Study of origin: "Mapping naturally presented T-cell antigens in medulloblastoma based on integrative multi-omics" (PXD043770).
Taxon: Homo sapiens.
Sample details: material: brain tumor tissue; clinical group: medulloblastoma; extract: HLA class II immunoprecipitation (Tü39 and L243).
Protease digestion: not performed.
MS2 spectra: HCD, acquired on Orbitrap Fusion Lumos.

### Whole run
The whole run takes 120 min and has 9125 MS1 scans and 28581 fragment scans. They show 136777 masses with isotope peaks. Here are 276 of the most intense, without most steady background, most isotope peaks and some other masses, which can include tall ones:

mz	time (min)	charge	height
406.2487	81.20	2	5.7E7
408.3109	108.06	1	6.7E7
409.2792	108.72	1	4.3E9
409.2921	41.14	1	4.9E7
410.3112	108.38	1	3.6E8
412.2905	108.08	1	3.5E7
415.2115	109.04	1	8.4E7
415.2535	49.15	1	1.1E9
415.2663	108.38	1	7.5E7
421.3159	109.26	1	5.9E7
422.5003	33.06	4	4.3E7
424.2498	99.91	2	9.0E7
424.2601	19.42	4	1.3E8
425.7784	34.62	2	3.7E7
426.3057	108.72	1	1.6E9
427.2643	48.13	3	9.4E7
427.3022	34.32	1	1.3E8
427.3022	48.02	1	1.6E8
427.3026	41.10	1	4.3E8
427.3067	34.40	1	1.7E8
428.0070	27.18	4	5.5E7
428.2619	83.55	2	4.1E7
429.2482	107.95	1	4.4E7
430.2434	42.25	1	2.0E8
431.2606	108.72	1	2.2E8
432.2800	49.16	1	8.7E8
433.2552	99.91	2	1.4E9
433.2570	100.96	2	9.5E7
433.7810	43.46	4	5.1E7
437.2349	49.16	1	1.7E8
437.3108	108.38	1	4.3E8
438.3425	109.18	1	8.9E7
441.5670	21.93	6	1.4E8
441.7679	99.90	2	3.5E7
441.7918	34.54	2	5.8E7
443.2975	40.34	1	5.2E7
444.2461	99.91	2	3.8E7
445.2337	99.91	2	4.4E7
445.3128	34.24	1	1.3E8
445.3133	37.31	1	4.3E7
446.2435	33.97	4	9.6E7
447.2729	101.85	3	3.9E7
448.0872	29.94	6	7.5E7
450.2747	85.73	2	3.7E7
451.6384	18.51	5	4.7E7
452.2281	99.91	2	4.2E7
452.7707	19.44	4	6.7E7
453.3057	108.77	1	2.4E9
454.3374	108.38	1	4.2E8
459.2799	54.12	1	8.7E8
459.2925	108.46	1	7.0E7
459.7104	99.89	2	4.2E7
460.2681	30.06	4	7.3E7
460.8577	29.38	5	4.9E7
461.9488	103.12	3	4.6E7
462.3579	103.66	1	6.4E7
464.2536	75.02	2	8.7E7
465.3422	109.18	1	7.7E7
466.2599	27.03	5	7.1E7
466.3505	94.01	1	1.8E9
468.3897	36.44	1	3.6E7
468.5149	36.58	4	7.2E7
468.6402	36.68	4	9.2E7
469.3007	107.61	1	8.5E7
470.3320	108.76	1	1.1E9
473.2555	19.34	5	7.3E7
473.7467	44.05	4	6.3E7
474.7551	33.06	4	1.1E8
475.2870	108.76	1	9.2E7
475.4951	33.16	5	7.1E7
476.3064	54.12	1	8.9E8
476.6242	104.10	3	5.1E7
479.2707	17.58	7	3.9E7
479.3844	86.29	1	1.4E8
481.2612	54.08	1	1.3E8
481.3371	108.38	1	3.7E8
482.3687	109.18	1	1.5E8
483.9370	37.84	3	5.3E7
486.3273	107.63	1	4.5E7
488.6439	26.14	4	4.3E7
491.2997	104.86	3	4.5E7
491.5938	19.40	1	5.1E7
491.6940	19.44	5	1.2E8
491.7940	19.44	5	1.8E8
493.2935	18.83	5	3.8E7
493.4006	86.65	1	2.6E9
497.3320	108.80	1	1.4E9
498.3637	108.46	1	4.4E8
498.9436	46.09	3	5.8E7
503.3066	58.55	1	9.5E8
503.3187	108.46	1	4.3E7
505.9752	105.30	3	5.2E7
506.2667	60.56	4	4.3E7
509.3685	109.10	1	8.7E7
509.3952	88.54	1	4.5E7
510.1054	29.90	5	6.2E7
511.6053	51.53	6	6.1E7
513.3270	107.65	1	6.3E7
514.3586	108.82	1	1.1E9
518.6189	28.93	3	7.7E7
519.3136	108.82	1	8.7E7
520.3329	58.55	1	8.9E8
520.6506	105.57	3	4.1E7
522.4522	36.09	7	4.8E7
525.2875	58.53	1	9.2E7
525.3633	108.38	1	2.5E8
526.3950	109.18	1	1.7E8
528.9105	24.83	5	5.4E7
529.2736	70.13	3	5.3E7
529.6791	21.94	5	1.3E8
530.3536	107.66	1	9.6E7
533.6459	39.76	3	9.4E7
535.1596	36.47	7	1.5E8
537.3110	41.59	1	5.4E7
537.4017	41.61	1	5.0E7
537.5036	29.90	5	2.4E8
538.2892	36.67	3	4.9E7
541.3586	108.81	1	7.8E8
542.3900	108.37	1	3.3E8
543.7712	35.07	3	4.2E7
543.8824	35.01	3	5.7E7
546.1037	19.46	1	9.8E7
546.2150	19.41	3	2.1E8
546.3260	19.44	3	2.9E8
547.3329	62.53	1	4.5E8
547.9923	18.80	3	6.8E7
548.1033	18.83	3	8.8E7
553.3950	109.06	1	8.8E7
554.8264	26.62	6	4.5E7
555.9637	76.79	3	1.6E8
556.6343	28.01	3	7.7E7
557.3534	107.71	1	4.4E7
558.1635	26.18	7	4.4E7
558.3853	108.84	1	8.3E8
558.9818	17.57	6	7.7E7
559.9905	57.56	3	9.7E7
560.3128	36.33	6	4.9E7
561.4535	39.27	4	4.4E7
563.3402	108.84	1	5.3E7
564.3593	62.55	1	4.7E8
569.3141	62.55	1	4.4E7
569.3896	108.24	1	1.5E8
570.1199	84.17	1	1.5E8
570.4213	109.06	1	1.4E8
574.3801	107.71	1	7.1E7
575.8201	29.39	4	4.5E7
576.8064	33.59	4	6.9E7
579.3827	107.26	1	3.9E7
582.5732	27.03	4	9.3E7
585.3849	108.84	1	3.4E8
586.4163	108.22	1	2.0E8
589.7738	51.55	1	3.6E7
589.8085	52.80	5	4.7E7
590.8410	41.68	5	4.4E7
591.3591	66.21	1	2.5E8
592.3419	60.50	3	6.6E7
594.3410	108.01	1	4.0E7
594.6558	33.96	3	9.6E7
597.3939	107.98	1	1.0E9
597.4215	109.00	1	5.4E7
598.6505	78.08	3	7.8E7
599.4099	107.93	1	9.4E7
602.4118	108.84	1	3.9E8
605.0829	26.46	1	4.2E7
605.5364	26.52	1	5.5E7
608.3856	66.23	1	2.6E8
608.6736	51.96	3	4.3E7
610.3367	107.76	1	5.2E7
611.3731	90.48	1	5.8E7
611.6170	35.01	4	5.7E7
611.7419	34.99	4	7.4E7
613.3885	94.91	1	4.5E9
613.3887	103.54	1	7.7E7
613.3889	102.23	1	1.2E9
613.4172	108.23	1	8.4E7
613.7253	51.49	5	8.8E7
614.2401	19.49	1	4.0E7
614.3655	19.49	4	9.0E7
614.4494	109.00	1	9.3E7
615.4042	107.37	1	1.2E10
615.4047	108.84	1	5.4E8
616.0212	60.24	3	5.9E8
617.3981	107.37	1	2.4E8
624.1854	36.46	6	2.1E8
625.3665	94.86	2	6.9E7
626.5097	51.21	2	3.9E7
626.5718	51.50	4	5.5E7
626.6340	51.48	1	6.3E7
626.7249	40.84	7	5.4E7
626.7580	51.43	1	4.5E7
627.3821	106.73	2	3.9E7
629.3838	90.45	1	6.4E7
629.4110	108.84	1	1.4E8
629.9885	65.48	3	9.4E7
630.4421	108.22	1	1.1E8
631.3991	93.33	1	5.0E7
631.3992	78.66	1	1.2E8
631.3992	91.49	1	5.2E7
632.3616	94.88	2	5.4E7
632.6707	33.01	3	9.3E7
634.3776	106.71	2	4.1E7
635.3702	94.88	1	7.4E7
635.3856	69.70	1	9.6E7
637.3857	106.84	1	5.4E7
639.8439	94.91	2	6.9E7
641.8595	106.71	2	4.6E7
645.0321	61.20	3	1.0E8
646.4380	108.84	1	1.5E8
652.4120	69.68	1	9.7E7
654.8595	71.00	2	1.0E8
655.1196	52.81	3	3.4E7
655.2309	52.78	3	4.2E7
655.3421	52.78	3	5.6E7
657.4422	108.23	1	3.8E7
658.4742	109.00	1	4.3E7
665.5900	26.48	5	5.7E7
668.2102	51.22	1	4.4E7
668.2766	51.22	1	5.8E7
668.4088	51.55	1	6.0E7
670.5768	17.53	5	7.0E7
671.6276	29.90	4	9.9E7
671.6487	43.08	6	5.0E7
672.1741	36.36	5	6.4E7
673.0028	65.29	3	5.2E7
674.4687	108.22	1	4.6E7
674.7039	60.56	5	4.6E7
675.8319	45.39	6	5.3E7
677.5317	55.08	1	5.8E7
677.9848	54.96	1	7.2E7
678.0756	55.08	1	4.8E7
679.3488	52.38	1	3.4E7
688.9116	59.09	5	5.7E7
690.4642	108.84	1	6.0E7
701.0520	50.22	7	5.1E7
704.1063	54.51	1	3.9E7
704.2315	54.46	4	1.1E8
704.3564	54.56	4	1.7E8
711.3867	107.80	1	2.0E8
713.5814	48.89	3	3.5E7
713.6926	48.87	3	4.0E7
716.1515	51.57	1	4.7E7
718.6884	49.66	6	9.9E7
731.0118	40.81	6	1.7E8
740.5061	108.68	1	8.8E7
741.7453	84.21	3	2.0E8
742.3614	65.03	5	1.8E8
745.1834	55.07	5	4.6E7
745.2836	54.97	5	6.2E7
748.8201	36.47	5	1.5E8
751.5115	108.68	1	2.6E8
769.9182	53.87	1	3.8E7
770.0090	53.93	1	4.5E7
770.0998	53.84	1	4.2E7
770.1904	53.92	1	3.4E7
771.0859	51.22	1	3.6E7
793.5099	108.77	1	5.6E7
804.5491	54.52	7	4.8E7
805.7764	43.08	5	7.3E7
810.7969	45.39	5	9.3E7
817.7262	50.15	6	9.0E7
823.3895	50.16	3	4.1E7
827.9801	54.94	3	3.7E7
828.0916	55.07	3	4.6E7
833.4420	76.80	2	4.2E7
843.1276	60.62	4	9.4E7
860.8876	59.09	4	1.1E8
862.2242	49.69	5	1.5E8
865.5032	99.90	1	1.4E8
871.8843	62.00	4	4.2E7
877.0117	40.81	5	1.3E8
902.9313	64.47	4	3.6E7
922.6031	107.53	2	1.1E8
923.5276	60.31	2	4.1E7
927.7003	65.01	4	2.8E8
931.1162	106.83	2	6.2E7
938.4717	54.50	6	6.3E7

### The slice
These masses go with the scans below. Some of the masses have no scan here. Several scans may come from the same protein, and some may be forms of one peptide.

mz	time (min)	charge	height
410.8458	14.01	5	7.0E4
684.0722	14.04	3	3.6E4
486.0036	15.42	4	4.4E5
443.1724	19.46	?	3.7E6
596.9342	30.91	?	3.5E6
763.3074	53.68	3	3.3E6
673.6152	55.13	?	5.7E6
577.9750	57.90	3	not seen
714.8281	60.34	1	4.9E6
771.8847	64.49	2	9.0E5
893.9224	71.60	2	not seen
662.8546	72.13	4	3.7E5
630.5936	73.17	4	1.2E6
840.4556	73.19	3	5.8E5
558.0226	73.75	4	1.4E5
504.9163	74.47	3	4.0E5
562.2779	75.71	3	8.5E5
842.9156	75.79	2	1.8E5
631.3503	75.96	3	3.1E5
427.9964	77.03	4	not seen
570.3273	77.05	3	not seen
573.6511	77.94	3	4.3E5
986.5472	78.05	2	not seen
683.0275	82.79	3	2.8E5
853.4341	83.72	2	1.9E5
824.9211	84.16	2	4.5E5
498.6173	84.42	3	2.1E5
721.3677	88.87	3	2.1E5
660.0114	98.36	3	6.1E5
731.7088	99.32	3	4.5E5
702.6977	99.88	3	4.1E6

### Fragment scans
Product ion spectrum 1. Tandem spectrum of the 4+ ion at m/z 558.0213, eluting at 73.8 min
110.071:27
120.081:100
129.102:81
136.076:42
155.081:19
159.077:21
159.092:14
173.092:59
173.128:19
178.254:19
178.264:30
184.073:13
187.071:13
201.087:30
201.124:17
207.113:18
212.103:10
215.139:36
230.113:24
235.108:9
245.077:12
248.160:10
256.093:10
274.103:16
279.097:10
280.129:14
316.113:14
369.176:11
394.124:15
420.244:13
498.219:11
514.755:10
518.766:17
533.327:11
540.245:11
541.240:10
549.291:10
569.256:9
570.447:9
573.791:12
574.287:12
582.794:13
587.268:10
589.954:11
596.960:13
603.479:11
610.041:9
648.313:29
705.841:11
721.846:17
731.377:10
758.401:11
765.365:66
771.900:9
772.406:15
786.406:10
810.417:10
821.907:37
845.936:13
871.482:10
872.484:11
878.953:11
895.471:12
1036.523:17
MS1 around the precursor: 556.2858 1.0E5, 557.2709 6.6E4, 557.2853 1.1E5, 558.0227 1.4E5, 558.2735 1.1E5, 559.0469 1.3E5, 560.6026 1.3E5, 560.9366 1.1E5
Assigned peaks: 248.160: y2 +KT, 420.244: y4 +AT, 1036.523: y9, 518.766: y9(2+), 582.794: y10(2+) +Q, 648.313: y11(2+) +M, 721.846: y12(2+) +F, 765.365: y13(2+) +S, 821.907: y14(2+) +L, 201.087: b2 +AE, 316.113: b3 +D, 587.268: b6 +ASL, 573.791: y10-H2O(2+), 574.287: y10-NH3(2+), 569.256: b6-H2O, 173.092: a2, 159.077: int(AS), 173.128: int(SL-CO), 187.071: int(DA), 201.124: int(SL), 207.113: int(SF-CO), 235.108: int(SF), 245.077: int(ED), 256.093: int(DAS-H2O), 274.103: int(DAS), 110.071: imm. H, 120.081: imm. F, 136.076: imm. Y
Match: AEDASLLSFMQGYMKHATKT (99%)
From: Apolipoprotein C-III (APOC3, P02656)

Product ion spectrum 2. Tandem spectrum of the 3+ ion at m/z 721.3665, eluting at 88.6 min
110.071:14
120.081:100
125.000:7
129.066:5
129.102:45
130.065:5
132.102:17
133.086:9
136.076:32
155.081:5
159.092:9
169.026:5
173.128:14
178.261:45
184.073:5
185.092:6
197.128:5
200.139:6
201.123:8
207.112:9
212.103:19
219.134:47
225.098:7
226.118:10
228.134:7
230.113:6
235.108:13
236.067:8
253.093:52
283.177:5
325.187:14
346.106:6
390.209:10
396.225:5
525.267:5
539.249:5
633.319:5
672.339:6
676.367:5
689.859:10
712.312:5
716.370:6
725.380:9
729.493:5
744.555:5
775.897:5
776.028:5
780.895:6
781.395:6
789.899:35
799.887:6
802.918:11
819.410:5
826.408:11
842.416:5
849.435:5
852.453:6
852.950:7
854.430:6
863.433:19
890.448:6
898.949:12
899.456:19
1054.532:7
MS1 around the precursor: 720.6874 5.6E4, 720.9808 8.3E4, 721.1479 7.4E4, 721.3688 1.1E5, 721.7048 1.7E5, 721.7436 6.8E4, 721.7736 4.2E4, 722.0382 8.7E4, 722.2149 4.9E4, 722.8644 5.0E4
Assigned peaks: 132.102: y1 +L, 219.134: y2 +S, 253.093: b2 +DH, 1054.532: b9, 633.319: b11(2+) +PN, 689.859: b12(2+) +L, 725.380: b13(2+) +A, 789.899: b14(2+) +E, 863.433: b15(2+) +F, 898.949: b16(2+) +A, 201.123: y2-H2O, 716.370: b13-H2O(2+), 780.895: b14-H2O(2+), 854.430: b15-H2O(2+), 225.098: a2, 200.139: int(NL-CO), 207.112: int(FS-CO), 212.103: int(PN), 228.134: int(NL), 235.108: int(FS), 325.187: int(PNL), 396.225: int(PNLA), 525.267: int(PNLAE), 672.339: int(PNLAEF), 110.071: imm. H, 120.081: imm. F, 781.395: b14-H2O(2+) isotope, 899.456: b16(2+) isotope
Match: DHPTFNKITPNLAEFAFSL (99%)
From: Alpha-1-antitrypsin (SERPINA1, P01009)

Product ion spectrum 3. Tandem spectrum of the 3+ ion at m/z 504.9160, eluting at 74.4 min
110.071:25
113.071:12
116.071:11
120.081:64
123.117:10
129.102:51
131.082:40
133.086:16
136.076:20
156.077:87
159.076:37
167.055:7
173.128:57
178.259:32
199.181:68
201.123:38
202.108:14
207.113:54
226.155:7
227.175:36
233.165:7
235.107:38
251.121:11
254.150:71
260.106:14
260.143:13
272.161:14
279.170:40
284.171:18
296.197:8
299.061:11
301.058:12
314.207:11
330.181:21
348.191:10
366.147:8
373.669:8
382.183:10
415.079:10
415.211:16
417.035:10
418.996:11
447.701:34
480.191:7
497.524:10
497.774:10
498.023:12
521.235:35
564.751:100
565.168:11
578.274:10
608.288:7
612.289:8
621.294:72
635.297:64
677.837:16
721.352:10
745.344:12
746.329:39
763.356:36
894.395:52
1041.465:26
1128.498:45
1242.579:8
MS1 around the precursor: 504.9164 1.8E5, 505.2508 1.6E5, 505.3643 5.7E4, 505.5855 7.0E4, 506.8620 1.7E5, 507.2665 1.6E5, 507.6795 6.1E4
Assigned peaks: 156.077: y1 +H, 284.171: y2 +K, 415.211: y3 +M, 578.274: y4 +Y, 635.297: y5 +G, 763.356: y6 +Q, 382.183: y6(2+), 894.395: y7 +M, 447.701: y7(2+), 1041.465: y8 +F, 521.235: y8(2+), 1128.498: y9 +S, 564.751: y9(2+), 621.294: y10(2+) +L, 677.837: y11(2+) +L, 721.352: y12(2+) +S, 159.076: b2 +AS, 272.161: b3 +L, 746.329: y6-NH3, 373.669: y6-NH3(2+), 612.289: y10-H2O(2+), 254.150: b3-H2O, 131.082: a2, 173.128: int(SL-CO), 199.181: int(LL-CO), 201.123: int(SL), 207.113: int(SF-CO), 227.175: int(LL), 235.107: int(SF), 260.106: int(MQ), 260.143: int(MK), 296.197: int(SLL-H2O), 314.207: int(SLL), 330.181: int(LSF-H2O), 348.191: int(LSF), 366.147: int(SFM), 480.191: int(MQGY), 110.071: imm. H, 120.081: imm. F, 136.076: imm. Y
Match: ASLLSFMQGYMKH (99%)
From: Apolipoprotein C-III (APOC3, P02656)

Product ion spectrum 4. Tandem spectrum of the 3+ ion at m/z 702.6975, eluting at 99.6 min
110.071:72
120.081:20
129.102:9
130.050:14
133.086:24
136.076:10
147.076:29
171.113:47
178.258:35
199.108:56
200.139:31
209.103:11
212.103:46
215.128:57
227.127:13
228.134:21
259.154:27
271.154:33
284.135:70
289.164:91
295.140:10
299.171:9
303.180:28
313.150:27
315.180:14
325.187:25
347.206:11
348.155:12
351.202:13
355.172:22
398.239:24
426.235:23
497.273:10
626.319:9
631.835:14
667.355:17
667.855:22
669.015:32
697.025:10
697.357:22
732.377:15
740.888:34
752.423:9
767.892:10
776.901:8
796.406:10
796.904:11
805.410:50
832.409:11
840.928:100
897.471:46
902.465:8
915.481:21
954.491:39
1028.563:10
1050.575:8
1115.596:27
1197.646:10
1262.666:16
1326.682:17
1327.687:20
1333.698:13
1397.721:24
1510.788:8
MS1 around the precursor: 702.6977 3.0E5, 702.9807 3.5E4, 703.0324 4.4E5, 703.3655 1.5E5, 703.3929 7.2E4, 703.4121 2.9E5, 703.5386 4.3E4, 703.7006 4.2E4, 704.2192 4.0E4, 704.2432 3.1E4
Assigned peaks: 147.076: y1 +Q, 284.135: y2 +H, 355.172: y3 +A, 752.423: y6 +RQL, 915.481: y7 +Y, 1028.563: y8 +L, 1115.596: y9 +S, 1262.666: y10 +F, 631.835: y10(2+), 1333.698: y11 +A, 667.355: y11(2+), 740.888: y12(2+) +F, 805.410: y13(2+) +E, 840.928: y14(2+) +A, 897.471: y15(2+) +L, 954.491: y16(2+) +N, 669.015: y17(3+) +P, 199.108: b2 +TP, 313.150: b3 +N, 426.235: b4 +L, 497.273: b5 +A, 626.319: b6 +E, 130.050: y1-NH3, 732.377: y12-NH3(2+), 796.406: y13-H2O(2+), 796.904: y13-NH3(2+), 832.409: y14-NH3(2+), 295.140: b3-H2O, 171.113: a2, 398.239: a4, 697.025: p-NH3(3+), 200.139: int(NL-CO), 209.103: int(AH), 212.103: int(PN), 228.134: int(NL), 299.171: int(NLA), 325.187: int(PNL), 348.155: int(AEF), 110.071: imm. H, 120.081: imm. F, 136.076: imm. Y, 667.855: y11(2+) isotope, 697.357: p-NH3(3+) isotope
Match: TPNLAEFAFSLYRQLAHQ (99%)
From: Alpha-1-antitrypsin (SERPINA1, P01009)

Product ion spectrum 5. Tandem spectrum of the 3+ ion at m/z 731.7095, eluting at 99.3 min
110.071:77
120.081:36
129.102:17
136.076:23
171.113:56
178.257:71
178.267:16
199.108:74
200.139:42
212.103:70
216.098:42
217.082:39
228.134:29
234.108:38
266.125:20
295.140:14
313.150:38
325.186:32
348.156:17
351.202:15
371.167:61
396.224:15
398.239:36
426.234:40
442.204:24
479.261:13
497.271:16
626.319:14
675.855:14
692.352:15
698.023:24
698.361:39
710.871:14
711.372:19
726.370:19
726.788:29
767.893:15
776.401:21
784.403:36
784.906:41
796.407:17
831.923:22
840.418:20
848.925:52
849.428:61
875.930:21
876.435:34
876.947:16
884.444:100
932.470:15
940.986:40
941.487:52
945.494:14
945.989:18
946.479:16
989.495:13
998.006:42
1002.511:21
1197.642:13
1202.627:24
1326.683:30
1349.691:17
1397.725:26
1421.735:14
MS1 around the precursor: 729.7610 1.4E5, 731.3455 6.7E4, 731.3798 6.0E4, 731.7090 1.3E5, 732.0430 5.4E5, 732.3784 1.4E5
Against scan 4, this peptide measures about 87.04 Da heavier. Recurring here: scan 4's b2, b3, b4, b5 and b6. Moved by the same mass: that scan's y1 to 234.108 (y2 here), y2 to 371.167 (y3 here), y3 to 442.204 (y4 here), y7 to 1002.511 (y8 here), y9 to 1202.627 (y10 here).
Assigned peaks: 234.108: y2 +QS, 371.167: y3 +H, 442.204: y4 +A, 1002.511: y8, 1202.627: y10 +SL, 1349.691: y11 +F, 710.871: y12(2+) +A, 784.403: y13(2+) +F, 848.925: y14(2+) +E, 884.444: y15(2+) +A, 940.986: y16(2+) +L, 998.006: y17(2+) +N, 698.023: y18(3+) +P, 199.108: b2 +TP, 313.150: b3 +N, 426.234: b4 +L, 497.271: b5 +A, 626.319: b6 +E, 216.098: y2-H2O, 217.082: y2-NH3, 840.418: y14-NH3(2+), 875.930: y15-NH3(2+), 932.470: y16-NH3(2+), 989.495: y17-NH3(2+), 295.140: b3-H2O, 479.261: b5-H2O, 171.113: a2, 398.239: a4, 200.139: int(NL-CO), 212.103: int(PN), 228.134: int(NL), 266.125: int(HQ), 325.186: int(PNL), 348.156: int(AEF), 396.224: int(PNLA), 110.071: imm. H, 120.081: imm. F, 136.076: imm. Y, 698.361: y18(3+) isotope, 711.372: y12(2+) isotope, 784.906: y13(2+) isotope, 849.428: y14(2+) isotope, 876.435: y15-NH3(2+) isotope, 941.487: y16(2+) isotope
Match: TPNLAEFAFSLYRQLAHQS (99%)
From: Alpha-1-antitrypsin (SERPINA1, P01009)

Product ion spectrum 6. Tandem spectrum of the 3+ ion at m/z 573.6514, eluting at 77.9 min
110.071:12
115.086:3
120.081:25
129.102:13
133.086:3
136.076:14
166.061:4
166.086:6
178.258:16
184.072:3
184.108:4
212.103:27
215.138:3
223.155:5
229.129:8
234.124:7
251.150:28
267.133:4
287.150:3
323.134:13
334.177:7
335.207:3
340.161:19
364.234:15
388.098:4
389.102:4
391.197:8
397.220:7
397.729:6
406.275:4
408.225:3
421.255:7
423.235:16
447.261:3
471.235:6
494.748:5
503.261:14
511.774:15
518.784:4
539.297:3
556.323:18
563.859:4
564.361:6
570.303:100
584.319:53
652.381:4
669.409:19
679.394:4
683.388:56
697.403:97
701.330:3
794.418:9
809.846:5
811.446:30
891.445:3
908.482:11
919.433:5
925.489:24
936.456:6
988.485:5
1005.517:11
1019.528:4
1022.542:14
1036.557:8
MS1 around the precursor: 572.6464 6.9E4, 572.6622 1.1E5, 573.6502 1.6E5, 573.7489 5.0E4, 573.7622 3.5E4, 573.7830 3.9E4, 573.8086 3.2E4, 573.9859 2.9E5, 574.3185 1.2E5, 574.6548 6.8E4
Assigned peaks: 166.086: y1 +F, 267.133: y2 +T, 423.235: y3 +R, 570.303: y4 +F, 683.388: y5 +L, 811.446: y6 +Q, 925.489: y7 +N, 1022.542: y8 +P, 511.774: y8(2+), 251.150: b2 +LH, 364.234: b3 +L, 421.255: b4 +G, 584.319: b5 +Y, 697.403: b6 +L, 397.729: b7(2+) +P, 1036.557: b9 +NQ, 518.784: b9(2+), 794.418: y6-NH3, 397.220: y6-H2O(2+), 1005.517: y8-NH3, 503.261: y8-NH3(2+), 679.394: b6-H2O, 1019.528: b9-NH3, 223.155: a2, 556.323: a5, 669.409: a6, 184.108: int(PN-CO), 212.103: int(PN), 334.177: int(LGY), 340.161: int(PNQ), 447.261: int(LGYL), 471.235: int(HLGY), 110.071: imm. H, 120.081: imm. F, 136.076: imm. Y
Match: LHLGYLPNQLFRTF (99%)
From: ATP-dependent RNA helicase DDX1 (DDX1, Q92499)

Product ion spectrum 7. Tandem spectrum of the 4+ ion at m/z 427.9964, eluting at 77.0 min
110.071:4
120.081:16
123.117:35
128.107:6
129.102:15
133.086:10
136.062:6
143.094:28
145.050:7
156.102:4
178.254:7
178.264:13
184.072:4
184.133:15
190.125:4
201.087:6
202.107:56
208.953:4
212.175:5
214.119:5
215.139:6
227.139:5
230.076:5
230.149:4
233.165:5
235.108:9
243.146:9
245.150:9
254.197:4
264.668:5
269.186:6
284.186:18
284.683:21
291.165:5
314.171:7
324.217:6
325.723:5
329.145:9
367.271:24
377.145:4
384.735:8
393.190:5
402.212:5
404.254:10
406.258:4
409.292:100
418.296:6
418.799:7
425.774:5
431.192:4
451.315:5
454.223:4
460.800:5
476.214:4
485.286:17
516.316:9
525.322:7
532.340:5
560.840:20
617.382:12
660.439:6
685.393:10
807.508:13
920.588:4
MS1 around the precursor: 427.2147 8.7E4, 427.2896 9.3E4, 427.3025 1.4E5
Assigned peaks: 291.165: y3 +GSK, 404.254: y4 +I, 532.340: y5 +K, 660.439: y6 +K, 807.508: y7 +F, 920.588: y8 +I, 460.800: y8(2+), 525.322: y9(2+) +E, 560.840: y10(2+) +A, 617.382: y11(2+) +L, 214.119: b2 +VN, 329.145: b3 +D, 476.214: b4 +F, 129.102: y1-H2O, 516.316: y9-H2O(2+), 120.081: imm. F
Match: VNDFLAEIFKKIGSK (99%)
From: Cytoskeleton-associated protein 5 (CKAP5, Q14008)

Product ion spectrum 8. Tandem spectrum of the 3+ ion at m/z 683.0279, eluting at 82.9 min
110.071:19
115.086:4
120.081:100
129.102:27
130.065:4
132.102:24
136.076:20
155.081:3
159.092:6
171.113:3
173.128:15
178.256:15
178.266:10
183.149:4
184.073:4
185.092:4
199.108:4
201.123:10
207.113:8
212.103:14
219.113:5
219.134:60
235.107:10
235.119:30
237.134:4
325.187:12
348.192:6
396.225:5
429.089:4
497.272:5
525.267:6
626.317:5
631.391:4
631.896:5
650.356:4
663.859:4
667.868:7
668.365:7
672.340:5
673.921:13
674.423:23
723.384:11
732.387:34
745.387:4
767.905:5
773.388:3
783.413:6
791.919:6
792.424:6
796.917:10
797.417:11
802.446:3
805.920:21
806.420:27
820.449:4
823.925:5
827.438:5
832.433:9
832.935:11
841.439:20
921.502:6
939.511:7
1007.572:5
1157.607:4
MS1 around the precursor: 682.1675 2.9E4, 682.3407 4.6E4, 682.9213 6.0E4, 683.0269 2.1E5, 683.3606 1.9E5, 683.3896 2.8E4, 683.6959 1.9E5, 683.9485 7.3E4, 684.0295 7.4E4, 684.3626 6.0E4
Against scan 2, the neutral mass is about 115.02 Da lighter. Shared peaks include scan 2's y1 and y2. Shifted by that mass, divided by the ion's charge: scan 2's b9 to 939.511 (b8 here), b13(2+) to 667.868 (b12(2+) here), b14(2+) to 732.387 (b13(2+) here), b15(2+) to 805.920 (b14(2+) here), b16(2+) to 841.439 (b15(2+) here).
Assigned peaks: 132.102: y1 +L, 219.134: y2 +S, 235.119: b2 +HP, 939.511: b8, 667.868: b12(2+), 732.387: b13(2+) +E, 805.920: b14(2+) +F, 841.439: b15(2+) +A, 201.123: y2-H2O, 348.192: y3-H2O, 820.449: b7-H2O, 921.502: b8-H2O, 723.384: b13-H2O(2+), 796.917: b14-H2O(2+), 832.433: b15-H2O(2+), 171.113: int(PT-CO), 199.108: int(PT), 207.113: int(FS-CO), 212.103: int(PN), 219.113: int(FA), 235.107: int(FS), 325.187: int(PNL), 396.225: int(PNLA), 525.267: int(PNLAE), 672.340: int(PNLAEF), 110.071: imm. H, 120.081: imm. F, 668.365: b12(2+) isotope, 797.417: b14-H2O(2+) isotope, 806.420: b14(2+) isotope, 832.935: b15-H2O(2+) isotope
Match: HPTFNKITPNLAEFAFSL (90%)
From: Alpha-1-antitrypsin (SERPINA1, P01009)

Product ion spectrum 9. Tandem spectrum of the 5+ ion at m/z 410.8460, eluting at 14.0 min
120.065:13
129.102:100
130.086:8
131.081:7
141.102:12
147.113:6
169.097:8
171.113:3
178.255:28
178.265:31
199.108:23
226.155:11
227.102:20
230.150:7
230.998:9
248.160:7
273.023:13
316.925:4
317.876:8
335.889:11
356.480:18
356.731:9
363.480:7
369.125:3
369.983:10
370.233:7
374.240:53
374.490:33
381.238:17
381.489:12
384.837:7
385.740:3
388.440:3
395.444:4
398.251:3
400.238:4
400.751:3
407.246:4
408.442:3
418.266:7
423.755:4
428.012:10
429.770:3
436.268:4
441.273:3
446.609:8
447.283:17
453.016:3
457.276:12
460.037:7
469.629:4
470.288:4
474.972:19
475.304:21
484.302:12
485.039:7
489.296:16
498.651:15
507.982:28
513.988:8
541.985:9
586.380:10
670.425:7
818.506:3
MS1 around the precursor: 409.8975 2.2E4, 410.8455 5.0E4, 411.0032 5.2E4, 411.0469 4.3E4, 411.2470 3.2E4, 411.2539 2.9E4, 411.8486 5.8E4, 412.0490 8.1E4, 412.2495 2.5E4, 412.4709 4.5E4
Assigned peaks: 147.113: y1 +K, 248.160: y2 +T, 418.266: y4 +AV, 818.506: y8, 586.380: y11(2+) +PKK, 670.425: y13(2+) +PA, 447.283: y13(3+), 227.102: b2 +PE, 129.102: y1-H2O, 130.086: y1-NH3, 230.150: y2-H2O, 400.751: y8-H2O(2+), 199.108: a2, 407.246: p-H2O(5+)
Match: PEPTKSAPAPKKGSKKAVTK (90%)
From: Histone H2B type 1-D (H2BC5, P58876)

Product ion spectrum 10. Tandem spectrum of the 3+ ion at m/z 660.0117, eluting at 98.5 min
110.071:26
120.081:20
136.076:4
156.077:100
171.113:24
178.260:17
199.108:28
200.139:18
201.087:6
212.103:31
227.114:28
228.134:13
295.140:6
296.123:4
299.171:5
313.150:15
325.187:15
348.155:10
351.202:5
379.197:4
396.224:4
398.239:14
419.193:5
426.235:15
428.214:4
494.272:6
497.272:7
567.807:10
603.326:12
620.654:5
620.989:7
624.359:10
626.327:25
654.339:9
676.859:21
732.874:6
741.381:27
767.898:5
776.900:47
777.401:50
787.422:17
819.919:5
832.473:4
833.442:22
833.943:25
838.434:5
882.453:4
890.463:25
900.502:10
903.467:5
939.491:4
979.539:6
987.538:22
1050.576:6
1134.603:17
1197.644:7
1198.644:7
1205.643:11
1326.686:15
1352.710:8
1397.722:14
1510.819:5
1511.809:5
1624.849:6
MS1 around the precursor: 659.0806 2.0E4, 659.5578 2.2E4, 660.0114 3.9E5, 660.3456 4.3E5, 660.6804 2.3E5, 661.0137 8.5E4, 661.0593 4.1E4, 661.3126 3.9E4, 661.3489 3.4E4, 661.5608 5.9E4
Compared with scan 4, this peptide measures about 128.06 Da lighter. Recurring here: scan 4's b2, b3, b4 and b5. Moved by the same mass: scan 4's y2 to 156.077 (y1 here), y3 to 227.114 (y2 here), y6 to 624.359 (y5 here), y7 to 787.422 (y6 here), y8 to 900.502 (y7 here).
Assigned peaks: 156.077: y1 +H, 227.114: y2 +A, 624.359: y5 +RQL, 787.422: y6 +Y, 900.502: y7 +L, 987.538: y8 +S, 494.272: y8(2+), 1134.603: y9 +F, 567.807: y9(2+), 1205.643: y10 +A, 603.326: y10(2+), 1352.710: y11 +F, 676.859: y11(2+), 741.381: y12(2+) +E, 776.900: y13(2+) +A, 833.442: y14(2+) +L, 890.463: y15(2+) +N, 626.327: y16(3+) +P, 199.108: b2 +TP, 313.150: b3 +N, 426.235: b4 +L, 497.272: b5 +A, 819.919: b14(2+), 732.874: y12-NH3(2+), 767.898: y13-H2O(2+), 295.140: b3-H2O, 296.123: b3-NH3, 903.467: b16-NH3(2+), 171.113: a2, 398.239: a4, 654.339: p-NH3(3+), 200.139: int(NL-CO), 201.087: int(AE), 212.103: int(PN), 228.134: int(NL), 299.171: int(NLA), 325.187: int(PNL), 348.155: int(AEF), 396.224: int(PNLA), 419.193: int(AEFA), 428.214: int(NLAE), 110.071: imm. H, 120.081: imm. F, 136.076: imm. Y, 777.401: y13(2+) isotope, 833.943: y14(2+) isotope
Match: TPNLAEFAFSLYRQLAH (99%)
From: Alpha-1-antitrypsin (SERPINA1, P01009)

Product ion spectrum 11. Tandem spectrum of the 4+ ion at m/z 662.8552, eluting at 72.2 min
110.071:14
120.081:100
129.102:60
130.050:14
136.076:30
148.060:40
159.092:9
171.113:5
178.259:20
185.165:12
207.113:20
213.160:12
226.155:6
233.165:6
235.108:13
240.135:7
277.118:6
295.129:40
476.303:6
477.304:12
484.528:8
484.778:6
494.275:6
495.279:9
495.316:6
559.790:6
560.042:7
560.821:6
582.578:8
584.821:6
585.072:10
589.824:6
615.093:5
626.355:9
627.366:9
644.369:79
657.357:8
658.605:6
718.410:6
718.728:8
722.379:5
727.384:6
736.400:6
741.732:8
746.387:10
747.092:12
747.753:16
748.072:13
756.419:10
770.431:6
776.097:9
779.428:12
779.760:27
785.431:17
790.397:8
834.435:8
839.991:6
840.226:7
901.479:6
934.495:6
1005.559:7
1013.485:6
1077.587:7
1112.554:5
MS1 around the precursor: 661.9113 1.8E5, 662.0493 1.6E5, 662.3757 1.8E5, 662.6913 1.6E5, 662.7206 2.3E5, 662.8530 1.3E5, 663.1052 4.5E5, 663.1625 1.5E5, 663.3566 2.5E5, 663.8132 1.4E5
Assigned peaks: 148.060: y1 +E, 295.129: y2 +F, 722.379: y7, 130.050: b1 +[Acetyl]-S, 1077.587: b19(2+), 718.728: b19(3+), 756.419: b20(3+) +L, 785.431: b21(3+) +S, 277.118: y2-H2O, 240.135: b2-H2O, 658.605: p-NH3(4+), 120.081: imm. F
Match: [Acetyl]-SKSESPKEPEQLRKLFIGGLSFE (85%)
From: Heterogeneous nuclear ribonucleoprotein A1 (HNRNPA1, P09651) (or a close relative)

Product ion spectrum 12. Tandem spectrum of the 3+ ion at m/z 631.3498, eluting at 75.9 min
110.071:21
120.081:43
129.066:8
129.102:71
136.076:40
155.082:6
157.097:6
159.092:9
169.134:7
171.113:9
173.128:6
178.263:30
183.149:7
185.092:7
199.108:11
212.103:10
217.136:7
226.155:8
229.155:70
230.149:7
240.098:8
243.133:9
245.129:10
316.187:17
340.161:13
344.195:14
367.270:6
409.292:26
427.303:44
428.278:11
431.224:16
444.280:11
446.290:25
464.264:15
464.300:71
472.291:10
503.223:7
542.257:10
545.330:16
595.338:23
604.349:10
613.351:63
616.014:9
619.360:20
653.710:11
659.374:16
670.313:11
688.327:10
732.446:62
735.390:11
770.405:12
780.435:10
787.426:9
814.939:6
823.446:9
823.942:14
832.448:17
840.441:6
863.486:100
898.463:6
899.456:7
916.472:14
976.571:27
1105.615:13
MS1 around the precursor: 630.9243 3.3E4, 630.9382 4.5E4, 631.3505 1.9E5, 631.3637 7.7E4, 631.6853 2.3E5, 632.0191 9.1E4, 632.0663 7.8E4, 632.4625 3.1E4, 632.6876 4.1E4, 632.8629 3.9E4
Assigned peaks: 229.155: y2 +PL, 316.187: y3 +S, 444.280: y4 +K, 545.330: y5 +T, 659.374: y6 +N, 787.426: y7 +Q, 916.472: y8 +E, 226.155: b2 +KP, 472.291: b4 +FV, 619.360: b5 +F, 732.446: b6 +L, 863.486: b7 +M, 976.571: b8 +I, 1105.615: b9 +E, 832.448: b14(2+), 770.405: y7-NH3, 898.463: y8-H2O, 823.446: b14-H2O(2+), 823.942: b14-NH3(2+), 157.097: int(SP-CO), 185.092: int(SP), 230.149: int(TK), 243.133: int(IE), 245.129: int(PF), 344.195: int(PFV), 431.224: int(NTKS), 604.349: int(PFVFL), 735.390: int(PFVFLM), 120.081: imm. F
Match: KPFVFLMIEQNTKSPL (99%)
From: Alpha-1-antitrypsin (SERPINA1, P01009)

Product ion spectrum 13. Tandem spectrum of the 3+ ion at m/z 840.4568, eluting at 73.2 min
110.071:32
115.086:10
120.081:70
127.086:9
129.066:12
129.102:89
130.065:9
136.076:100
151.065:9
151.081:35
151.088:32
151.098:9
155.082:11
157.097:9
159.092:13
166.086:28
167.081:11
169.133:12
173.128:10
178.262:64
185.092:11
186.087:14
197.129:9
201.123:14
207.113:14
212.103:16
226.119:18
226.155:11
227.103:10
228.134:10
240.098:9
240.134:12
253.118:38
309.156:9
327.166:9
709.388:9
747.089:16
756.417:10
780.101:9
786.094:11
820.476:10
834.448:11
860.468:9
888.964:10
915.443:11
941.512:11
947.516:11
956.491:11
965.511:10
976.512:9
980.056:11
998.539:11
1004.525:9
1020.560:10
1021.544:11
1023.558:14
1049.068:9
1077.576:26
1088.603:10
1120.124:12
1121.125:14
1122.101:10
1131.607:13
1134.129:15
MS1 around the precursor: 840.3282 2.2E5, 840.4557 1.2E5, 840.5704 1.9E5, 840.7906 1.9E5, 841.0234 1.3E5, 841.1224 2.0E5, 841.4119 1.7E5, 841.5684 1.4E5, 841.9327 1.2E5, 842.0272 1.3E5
Assigned peaks: 166.086: y1 +F, 253.118: y2 +S, 980.056: y17(2+), 1131.607: y20(2+) +SES, 915.443: b8, 1020.560: b17(2+), 1049.068: b18(2+) +G, 1077.576: b19(2+) +G, 1134.129: b20(2+) +L, 240.134: b2-H2O, 327.166: b3-H2O, 834.448: p-H2O(3+), 228.134: int(IGG), 120.081: imm. F
Match: [Acetyl]-SKSESPKEPEQLRKLFIGGLSF (90%)
From: Heterogeneous nuclear ribonucleoprotein A1 (HNRNPA1, P09651) (or a close relative)

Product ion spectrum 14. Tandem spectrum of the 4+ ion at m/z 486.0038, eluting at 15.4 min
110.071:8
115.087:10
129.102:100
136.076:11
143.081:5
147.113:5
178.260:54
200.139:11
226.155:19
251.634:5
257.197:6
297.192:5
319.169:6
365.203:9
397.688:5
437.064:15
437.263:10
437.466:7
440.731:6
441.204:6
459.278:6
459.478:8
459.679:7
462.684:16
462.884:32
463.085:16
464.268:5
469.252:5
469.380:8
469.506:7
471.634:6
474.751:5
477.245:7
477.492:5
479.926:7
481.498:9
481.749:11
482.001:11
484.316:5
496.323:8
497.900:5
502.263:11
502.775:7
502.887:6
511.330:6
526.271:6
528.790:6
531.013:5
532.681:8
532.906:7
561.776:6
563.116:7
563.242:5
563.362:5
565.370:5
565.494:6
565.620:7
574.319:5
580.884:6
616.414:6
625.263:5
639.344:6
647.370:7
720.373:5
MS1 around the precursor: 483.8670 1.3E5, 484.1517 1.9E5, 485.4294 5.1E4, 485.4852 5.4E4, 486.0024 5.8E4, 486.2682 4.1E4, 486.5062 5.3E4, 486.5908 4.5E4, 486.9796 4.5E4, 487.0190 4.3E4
Assigned peaks: 647.370: y5, 574.319: y10(2+), 720.373: y12(2+) +YE, 526.271: y13(3+) +H, 365.203: b3 +ARH, 502.263: b4 +H, 251.634: b4(2+), 397.688: b6(2+) +YE, 441.204: b7(2+) +S, 561.776: b9(2+) +LQ, 481.498: p-H2O(4+), 481.749: p-NH3(4+), 110.071: imm. H, 136.076: imm. Y, 482.001: p-NH3(4+) isotope
Match: ARHHYESLQTAKKKDE (90%)
From: Myc box-dependent-interacting protein 1 (BIN1, O00499)

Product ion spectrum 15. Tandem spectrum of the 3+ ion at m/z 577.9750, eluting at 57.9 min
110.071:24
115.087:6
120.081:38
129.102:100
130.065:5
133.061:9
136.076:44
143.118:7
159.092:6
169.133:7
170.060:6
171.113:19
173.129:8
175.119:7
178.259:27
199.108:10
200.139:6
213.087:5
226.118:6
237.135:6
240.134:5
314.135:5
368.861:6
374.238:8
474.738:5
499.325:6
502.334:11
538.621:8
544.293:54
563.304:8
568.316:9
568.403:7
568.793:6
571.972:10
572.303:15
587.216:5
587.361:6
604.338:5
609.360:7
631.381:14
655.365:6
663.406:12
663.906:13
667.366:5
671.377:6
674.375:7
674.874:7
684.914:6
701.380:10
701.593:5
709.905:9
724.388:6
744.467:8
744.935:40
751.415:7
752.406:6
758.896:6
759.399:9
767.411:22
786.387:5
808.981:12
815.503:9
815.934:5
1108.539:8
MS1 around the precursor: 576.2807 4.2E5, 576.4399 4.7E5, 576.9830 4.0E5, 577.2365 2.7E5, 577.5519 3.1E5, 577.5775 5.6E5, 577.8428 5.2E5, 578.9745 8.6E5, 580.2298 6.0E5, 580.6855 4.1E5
Assigned peaks: 133.061: y1 +N, 374.238: y3 +KL, 502.334: y4 +K, 631.381: y5 +E, 744.467: y6 +L, 815.503: y7 +A, 674.375: y12(2+), 709.905: y13(2+) +A, 767.411: y14(2+) +D, 815.934: y15(2+) +P, 544.293: y15(3+), 199.108: b2 +TP, 314.135: b3 +D, 786.387: b8, 701.380: y13-NH3(2+), 758.896: y14-NH3(2+), 171.113: a2, 571.972: p-H2O(3+), 572.303: p-NH3(3+), 499.325: int(LEKK), 674.874: y12(2+) isotope, 759.399: y14-NH3(2+) isotope
Match: TPDAMKAAMALEKKLN (99%)
From: Ferritin light chain (FTL, P02792)

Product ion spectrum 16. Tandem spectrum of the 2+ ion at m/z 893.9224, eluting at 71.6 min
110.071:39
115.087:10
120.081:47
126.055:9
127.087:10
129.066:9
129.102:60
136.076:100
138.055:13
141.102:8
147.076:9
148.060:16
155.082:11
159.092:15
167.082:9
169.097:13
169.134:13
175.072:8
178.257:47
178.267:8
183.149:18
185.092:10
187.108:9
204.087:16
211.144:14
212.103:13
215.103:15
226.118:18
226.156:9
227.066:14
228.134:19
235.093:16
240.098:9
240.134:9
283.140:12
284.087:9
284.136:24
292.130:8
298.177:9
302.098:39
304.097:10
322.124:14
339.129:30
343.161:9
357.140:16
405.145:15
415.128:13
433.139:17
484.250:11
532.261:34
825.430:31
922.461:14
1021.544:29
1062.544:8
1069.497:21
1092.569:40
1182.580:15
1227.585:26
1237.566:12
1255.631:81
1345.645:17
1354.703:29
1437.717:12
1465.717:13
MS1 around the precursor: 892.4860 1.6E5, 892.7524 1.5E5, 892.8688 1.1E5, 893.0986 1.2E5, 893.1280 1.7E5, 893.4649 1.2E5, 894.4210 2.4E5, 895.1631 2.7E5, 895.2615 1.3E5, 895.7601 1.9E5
Assigned peaks: 148.060: y1 +E, 235.093: y2 +S, 322.124: y3 +S, 532.261: y5 +PL, 922.461: y8 +RSF, 1092.569: y10 +AV, 1255.631: y11 +Y, 1354.703: y12 +V, 302.098: b3 +EDG, 433.139: b4 +M, 1465.717: b13, 227.066: b2-H2O, 284.087: b3-H2O, 415.128: b4-H2O, 1237.566: b11-H2O, 405.145: a4, 1437.717: a13, 147.076: int(SS-CO), 175.072: int(SS), 183.149: int(PL-CO), 211.144: int(PL), 298.177: int(PLS), 304.097: int(DGM), 120.081: imm. F, 136.076: imm. Y
Match: EDGMVYAVRSFPLSSE (99%)
From: Cadherin-2 (CDH2, P19022)

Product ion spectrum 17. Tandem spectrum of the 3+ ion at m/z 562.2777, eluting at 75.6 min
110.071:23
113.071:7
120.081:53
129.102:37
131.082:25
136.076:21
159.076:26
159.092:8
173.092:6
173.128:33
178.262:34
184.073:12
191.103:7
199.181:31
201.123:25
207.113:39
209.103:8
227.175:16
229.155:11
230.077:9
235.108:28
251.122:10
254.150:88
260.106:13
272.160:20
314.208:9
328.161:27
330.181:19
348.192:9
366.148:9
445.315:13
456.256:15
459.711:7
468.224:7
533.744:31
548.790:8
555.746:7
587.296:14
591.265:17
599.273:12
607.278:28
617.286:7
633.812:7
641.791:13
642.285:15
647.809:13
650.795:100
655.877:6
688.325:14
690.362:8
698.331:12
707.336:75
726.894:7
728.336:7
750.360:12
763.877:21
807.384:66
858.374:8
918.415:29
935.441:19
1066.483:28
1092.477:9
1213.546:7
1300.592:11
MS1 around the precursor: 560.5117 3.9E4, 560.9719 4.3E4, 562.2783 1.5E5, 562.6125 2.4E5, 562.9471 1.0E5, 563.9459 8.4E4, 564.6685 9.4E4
Against scan 3, this peptide measures about 172.09 Da heavier. Recurring here: that scan's b2 and b3. Shifted by that mass: scan 3's y1 to 328.161 (y3 here), y2 to 456.256 (y4 here), y3 to 587.296 (y5 here), y4 to 750.360 (y6 here), y5 to 807.384 (y7 here).
Assigned peaks: 191.103: y2 +AT, 328.161: y3 +H, 456.256: y4 +K, 587.296: y5 +M, 750.360: y6 +Y, 807.384: y7 +G, 935.441: y8 +Q, 468.224: y8(2+), 1066.483: y9 +M, 533.744: y9(2+), 1213.546: y10 +F, 607.278: y10(2+), 1300.592: y11 +S, 650.795: y11(2+), 707.336: y12(2+) +L, 763.877: y13(2+) +L, 159.076: b2 +AS, 272.160: b3 +L, 173.092: y2-H2O, 918.415: y8-NH3, 459.711: y8-NH3(2+), 641.791: y11-H2O(2+), 642.285: y11-NH3(2+), 698.331: y12-H2O(2+), 254.150: b3-H2O, 131.082: a2, 173.128: int(SL-CO), 199.181: int(LL-CO), 201.123: int(SL), 207.113: int(SF-CO), 209.103: int(HA), 227.175: int(LL), 235.108: int(SF), 260.106: int(MQ), 314.208: int(SLL), 330.181: int(LSF-H2O), 348.192: int(LSF), 366.148: int(SFM), 110.071: imm. H, 120.081: imm. F, 136.076: imm. Y
Match: ASLLSFMQGYMKHAT (99%)
From: Apolipoprotein C-III (APOC3, P02656)

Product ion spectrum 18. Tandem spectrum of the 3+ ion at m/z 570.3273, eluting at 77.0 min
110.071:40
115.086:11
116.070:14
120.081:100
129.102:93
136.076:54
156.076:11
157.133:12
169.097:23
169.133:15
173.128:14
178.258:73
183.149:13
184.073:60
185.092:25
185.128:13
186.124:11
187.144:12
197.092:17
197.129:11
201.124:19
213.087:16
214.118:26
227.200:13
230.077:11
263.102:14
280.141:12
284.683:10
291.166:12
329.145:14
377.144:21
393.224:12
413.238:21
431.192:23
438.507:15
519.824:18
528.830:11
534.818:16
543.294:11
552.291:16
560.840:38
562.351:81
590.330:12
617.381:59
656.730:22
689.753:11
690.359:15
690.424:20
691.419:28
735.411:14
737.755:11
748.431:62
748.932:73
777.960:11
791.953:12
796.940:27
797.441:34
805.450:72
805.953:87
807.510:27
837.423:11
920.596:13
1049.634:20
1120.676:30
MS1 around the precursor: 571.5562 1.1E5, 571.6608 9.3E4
The same neutral mass as scan 7, in a different charge state and at about the same time. The peaks in common include that scan's b2, b3, y3, y7, y8, y10(2+) and y11(2+).
Assigned peaks: 291.166: y3 +GSK, 807.510: y7, 920.596: y8 +I, 1049.634: y9 +E, 1120.676: y10 +A, 560.840: y10(2+), 617.381: y11(2+) +L, 748.431: y13(2+) +DF, 805.450: y14(2+) +N, 214.118: b2 +VN, 329.145: b3 +D, 129.102: y1-H2O, 796.940: y14-NH3(2+), 197.092: b2-NH3, 186.124: a2, 377.144: int(NDF), 120.081: imm. F, 748.932: y13(2+) isotope, 797.441: y14-NH3(2+) isotope, 805.953: y14(2+) isotope
Match: VNDFLAEIFKKIGSK (99%)
From: Cytoskeleton-associated protein 5 (CKAP5, Q14008)

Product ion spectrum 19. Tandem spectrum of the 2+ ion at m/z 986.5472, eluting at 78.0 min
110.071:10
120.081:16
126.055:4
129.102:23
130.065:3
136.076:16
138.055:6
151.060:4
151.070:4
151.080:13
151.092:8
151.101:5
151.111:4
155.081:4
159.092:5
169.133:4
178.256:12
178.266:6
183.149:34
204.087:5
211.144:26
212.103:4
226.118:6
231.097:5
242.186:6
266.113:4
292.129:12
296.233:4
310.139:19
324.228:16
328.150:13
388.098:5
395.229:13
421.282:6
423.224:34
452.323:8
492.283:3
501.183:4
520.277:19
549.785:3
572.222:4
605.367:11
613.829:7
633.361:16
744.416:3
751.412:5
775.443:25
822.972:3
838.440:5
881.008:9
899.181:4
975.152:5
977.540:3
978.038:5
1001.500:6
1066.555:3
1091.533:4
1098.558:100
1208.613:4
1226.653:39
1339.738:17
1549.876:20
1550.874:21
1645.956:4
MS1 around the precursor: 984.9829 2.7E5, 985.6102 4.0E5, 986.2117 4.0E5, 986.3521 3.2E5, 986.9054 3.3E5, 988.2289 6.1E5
Assigned peaks: 231.097: y2 +PD, 328.150: y3 +P, 751.412: y7, 838.440: y8 +S, 1001.500: y9 +Y, 1098.558: y10 +P, 549.785: y10(2+), 1226.653: y11 +K, 613.829: y11(2+), 1339.738: y12 +I, 1549.876: y14 +PL, 775.443: y14(2+), 310.139: b3 +[Gln->pyro-Glu]-QTP, 423.224: b4 +L, 520.277: b5 +P, 633.361: b6 +L, 822.972: b15(2+), 292.129: b3-H2O, 395.229: a4, 492.283: a5, 605.367: a6, 977.540: p-H2O(2+), 978.038: p-NH3(2+), 155.081: int(GP), 183.149: int(PL-CO), 211.144: int(PL), 242.186: int(IK), 324.228: int(LPL), 421.282: int(PLPL), 452.323: int(PLIK), 136.076: imm. Y, 1550.874: y14 isotope
Match: [Gln->pyro-Glu]-QTPLPLIKPYSGPRLPPD (99%)
From: Transcription initiation factor TFIID subunit 9 (TAF9, Q16594)

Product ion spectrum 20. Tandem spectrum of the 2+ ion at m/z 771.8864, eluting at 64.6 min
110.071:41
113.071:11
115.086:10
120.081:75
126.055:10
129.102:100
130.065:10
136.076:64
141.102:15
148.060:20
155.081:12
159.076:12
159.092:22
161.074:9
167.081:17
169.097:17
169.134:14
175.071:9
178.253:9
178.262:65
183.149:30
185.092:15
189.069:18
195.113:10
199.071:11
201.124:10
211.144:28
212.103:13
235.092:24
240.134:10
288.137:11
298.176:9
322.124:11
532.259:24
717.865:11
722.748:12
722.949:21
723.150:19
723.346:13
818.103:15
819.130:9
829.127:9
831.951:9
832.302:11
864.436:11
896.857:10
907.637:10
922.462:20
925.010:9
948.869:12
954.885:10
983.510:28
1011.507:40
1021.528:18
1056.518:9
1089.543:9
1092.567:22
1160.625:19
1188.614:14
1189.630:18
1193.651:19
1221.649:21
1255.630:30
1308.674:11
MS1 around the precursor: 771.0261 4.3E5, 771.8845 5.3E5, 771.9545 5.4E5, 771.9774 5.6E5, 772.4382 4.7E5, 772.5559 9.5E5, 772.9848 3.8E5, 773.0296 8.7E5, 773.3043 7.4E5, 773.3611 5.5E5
Against scan 16, this peptide measures about 244.07 Da lighter. Recurring here: that scan's y1, y2, y3, y5, y8, y10 and y11. Shifted by that mass: that scan's b4 to 189.069 (b2 here), b13 to 1221.649 (b11 here).
Assigned peaks: 148.060: y1 +E, 235.092: y2 +S, 322.124: y3 +S, 532.259: y5 +PL, 922.462: y8 +RSF, 1021.528: y9 +V, 1092.567: y10 +A, 1255.630: y11 +Y, 189.069: b2 +GM, 288.137: b3 +V, 864.436: b8, 1011.507: b9 +F, 1221.649: b11 +PL, 1308.674: b12 +S, 161.074: a2, 983.510: a9, 1193.651: a11, 298.176: int(PLS), 120.081: imm. F, 136.076: imm. Y
Match: GMVYAVRSFPLSSE (99%)
From: Cadherin-2 (CDH2, P19022)

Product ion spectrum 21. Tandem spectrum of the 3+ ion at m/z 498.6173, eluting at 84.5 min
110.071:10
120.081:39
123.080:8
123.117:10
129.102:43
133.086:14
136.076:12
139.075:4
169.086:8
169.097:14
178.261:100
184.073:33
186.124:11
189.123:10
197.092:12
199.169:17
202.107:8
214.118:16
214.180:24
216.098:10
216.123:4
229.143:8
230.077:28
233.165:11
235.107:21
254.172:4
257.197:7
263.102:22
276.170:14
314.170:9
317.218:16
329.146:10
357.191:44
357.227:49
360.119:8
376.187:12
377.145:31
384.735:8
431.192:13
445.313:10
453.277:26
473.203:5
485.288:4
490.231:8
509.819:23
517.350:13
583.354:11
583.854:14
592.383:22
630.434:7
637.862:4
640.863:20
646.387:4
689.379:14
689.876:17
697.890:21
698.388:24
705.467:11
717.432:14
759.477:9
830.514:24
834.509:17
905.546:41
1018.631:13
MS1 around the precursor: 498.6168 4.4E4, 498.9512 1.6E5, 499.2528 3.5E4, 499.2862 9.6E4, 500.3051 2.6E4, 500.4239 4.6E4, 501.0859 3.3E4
Against scan 7, this peptide measures about 215.13 Da lighter. The peaks in common include scan 7's b2 and b3. Shifted by that mass: scan 7's y4 to 189.123 (y2 here), y5 to 317.218 (y3 here), y6 to 445.313 (y4 here), y7 to 592.383 (y5 here), y8 to 705.467 (y6 here).
Assigned peaks: 189.123: y2 +IG, 317.218: y3 +K, 445.313: y4 +K, 592.383: y5 +F, 705.467: y6 +I, 834.509: y7 +E, 905.546: y8 +A, 453.277: y8(2+), 1018.631: y9 +L, 509.819: y9(2+), 583.354: y10(2+) +F, 640.863: y11(2+) +D, 697.890: y12(2+) +N, 214.118: b2 +VN, 329.146: b3 +D, 689.379: y12-NH3(2+), 197.092: b2-NH3, 186.124: a2, 314.170: int(LAE), 376.187: int(DFL), 377.145: int(NDF), 490.231: int(NDFL), 517.350: int(IFKK), 120.081: imm. F, 583.854: y10(2+) isotope, 689.876: y12-NH3(2+) isotope, 698.388: y12(2+) isotope
Match: VNDFLAEIFKKIG (99%)
From: Cytoskeleton-associated protein 5 (CKAP5, Q14008)

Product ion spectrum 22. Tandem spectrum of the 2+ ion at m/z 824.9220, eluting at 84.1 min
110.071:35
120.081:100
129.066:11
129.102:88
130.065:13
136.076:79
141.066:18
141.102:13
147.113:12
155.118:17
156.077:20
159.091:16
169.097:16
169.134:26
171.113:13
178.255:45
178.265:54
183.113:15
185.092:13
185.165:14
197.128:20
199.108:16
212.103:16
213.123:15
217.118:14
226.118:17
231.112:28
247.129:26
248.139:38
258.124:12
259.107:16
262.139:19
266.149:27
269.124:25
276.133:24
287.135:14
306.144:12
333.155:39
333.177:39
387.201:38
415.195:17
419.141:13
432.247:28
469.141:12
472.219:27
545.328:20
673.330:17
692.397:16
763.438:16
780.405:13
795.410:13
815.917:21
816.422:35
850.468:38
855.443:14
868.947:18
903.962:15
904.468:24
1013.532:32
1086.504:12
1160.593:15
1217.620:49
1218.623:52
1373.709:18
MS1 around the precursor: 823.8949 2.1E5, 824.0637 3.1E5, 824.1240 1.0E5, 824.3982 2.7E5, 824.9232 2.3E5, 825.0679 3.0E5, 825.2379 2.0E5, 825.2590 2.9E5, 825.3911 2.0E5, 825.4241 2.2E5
Assigned peaks: 147.113: y1 +K, 262.139: y2 +D, 333.177: y3 +A, 432.247: y4 +V, 545.328: y5 +L, 692.397: y6 +F, 763.438: y7 +A, 850.468: y8 +S, 1013.532: y9 +Y, 1160.593: y10 +F, 1373.709: y13 +GVG, 276.133: b2 +QF, 333.155: b3 +G, 129.102: y1-H2O, 258.124: b2-H2O, 259.107: b2-NH3, 415.195: b4-NH3, 472.219: b5-NH3, 1086.504: b10-H2O, 248.139: a2, 815.917: p-H2O(2+), 171.113: int(VA), 306.144: int(SAF), 120.081: imm. F, 136.076: imm. Y, 816.422: p-H2O(2+) isotope
Match: QFGVGFYSAFLVADK (99%)
From: Endoplasmin (HSP90B1, P14625)

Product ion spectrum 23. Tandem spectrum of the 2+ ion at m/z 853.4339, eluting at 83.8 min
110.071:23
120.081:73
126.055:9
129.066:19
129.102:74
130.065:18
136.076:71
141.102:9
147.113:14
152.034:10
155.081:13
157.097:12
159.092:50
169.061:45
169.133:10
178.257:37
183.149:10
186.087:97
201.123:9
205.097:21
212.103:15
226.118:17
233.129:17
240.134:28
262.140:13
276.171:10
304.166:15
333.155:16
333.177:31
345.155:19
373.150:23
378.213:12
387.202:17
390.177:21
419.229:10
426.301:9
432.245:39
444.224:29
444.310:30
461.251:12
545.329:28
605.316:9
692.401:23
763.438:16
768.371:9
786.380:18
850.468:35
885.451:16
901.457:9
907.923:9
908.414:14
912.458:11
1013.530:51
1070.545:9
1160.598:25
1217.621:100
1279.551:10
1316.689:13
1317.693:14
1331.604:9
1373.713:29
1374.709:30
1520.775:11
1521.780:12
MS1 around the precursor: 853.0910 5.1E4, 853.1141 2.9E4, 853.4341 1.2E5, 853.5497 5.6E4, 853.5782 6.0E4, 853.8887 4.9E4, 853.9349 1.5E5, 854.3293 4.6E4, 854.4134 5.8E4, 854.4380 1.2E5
Against scan 22, this peptide measures about 57.02 Da heavier. Shared peaks include scan 22's y3, y4, y5, y6, y7, y8, y9 and y10. Moved by the same mass: scan 22's b2 to 333.155 (b3 here), b3 to 390.177 (b4 here).
Assigned peaks: 147.113: y1 +K, 262.140: y2 +D, 333.177: y3 +A, 432.245: y4 +V, 545.329: y5 +L, 692.401: y6 +F, 763.438: y7 +A, 850.468: y8 +S, 1013.530: y9 +Y, 1160.598: y10 +F, 1217.621: y11 +G, 1316.689: y12 +V, 1520.775: y14 +FG, 186.087: b2 +GQ, 333.155: b3 +F, 390.177: b4 +G, 129.102: y1-H2O, 169.061: b2-NH3, 373.150: b4-NH3, 157.097: int(GV), 205.097: int(FG), 304.166: int(FGV), 419.229: int(SAFL), 120.081: imm. F, 136.076: imm. Y, 1317.693: y12 isotope, 1521.780: y14 isotope
Match: GQFGVGFYSAFLVADK (99%)
From: Endoplasmin (HSP90B1, P14625)

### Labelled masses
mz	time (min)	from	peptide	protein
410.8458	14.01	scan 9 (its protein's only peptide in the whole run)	PEPTKSAPAPKKGSKKAVTK	H2BC5 (rests on one peptide)
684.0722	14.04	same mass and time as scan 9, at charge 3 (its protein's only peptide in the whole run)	PEPTKSAPAPKKGSKKAVTK	H2BC5 (rests on one peptide)
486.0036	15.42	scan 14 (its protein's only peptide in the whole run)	ARHHYESLQTAKKKDE	BIN1 (rests on one peptide)
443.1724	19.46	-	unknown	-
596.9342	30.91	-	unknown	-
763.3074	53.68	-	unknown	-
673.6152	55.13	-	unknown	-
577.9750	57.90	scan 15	TPDAMKAAMALEKKLN	FTL
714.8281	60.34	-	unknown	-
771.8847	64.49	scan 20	GMVYAVRSFPLSSE	CDH2
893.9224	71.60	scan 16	EDGMVYAVRSFPLSSE	CDH2
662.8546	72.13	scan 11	[Acetyl]-SKSESPKEPEQLRKLFIGGLSFE	HNRNPA1 (or a close relative)
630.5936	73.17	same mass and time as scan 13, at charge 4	[Acetyl]-SKSESPKEPEQLRKLFIGGLSF	HNRNPA1 (or a close relative)
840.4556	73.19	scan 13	[Acetyl]-SKSESPKEPEQLRKLFIGGLSF	HNRNPA1 (or a close relative)
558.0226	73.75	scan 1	AEDASLLSFMQGYMKHATKT	APOC3
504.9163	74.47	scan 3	ASLLSFMQGYMKH	APOC3
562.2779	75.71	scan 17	ASLLSFMQGYMKHAT	APOC3
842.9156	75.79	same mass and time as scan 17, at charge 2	ASLLSFMQGYMKHAT	APOC3
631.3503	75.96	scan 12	KPFVFLMIEQNTKSPL	SERPINA1
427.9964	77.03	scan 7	VNDFLAEIFKKIGSK	CKAP5
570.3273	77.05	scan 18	VNDFLAEIFKKIGSK	CKAP5
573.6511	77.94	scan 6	LHLGYLPNQLFRTF	DDX1
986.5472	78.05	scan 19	[Gln->pyro-Glu]-QTPLPLIKPYSGPRLPPD	TAF9
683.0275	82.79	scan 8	HPTFNKITPNLAEFAFSL	SERPINA1
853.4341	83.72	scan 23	GQFGVGFYSAFLVADK	HSP90B1
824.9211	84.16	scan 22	QFGVGFYSAFLVADK	HSP90B1
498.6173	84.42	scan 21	VNDFLAEIFKKIG	CKAP5
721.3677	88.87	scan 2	DHPTFNKITPNLAEFAFSL	SERPINA1
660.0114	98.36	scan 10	TPNLAEFAFSLYRQLAH	SERPINA1
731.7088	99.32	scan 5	TPNLAEFAFSLYRQLAHQS	SERPINA1
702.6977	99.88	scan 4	TPNLAEFAFSLYRQLAHQ	SERPINA1

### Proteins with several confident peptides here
- Scans 1, 3 and 17: 3 peptides of Apolipoprotein C-III (APOC3, P02656). These scans cover residues 23-42 of its 99 residues.
- Scans 2, 4, 5, 8, 10 and 12: 6 peptides of Alpha-1-antitrypsin (SERPINA1, P01009). These scans cover residues 43-69 and 392-407 of its 418 residues.
- Scans 7, 18 and 21: 2 peptides of Cytoskeleton-associated protein 5 (CKAP5, Q14008). These scans cover residues 1829-1843 of its 2032 residues.
- Scans 11 and 13: 2 peptides of Heterogeneous nuclear ribonucleoprotein A1 (HNRNPA1, P09651). These scans cover residues 2-24 of its 372 residues. Each could also come from a close relative.
- Scans 16 and 20: 2 peptides of Cadherin-2 (CDH2, P19022). These scans cover residues 83-98 of its 906 residues.
- Scans 22 and 23: 2 peptides of Endoplasmin (HSP90B1, P14625). These scans cover residues 193-208 of its 803 residues.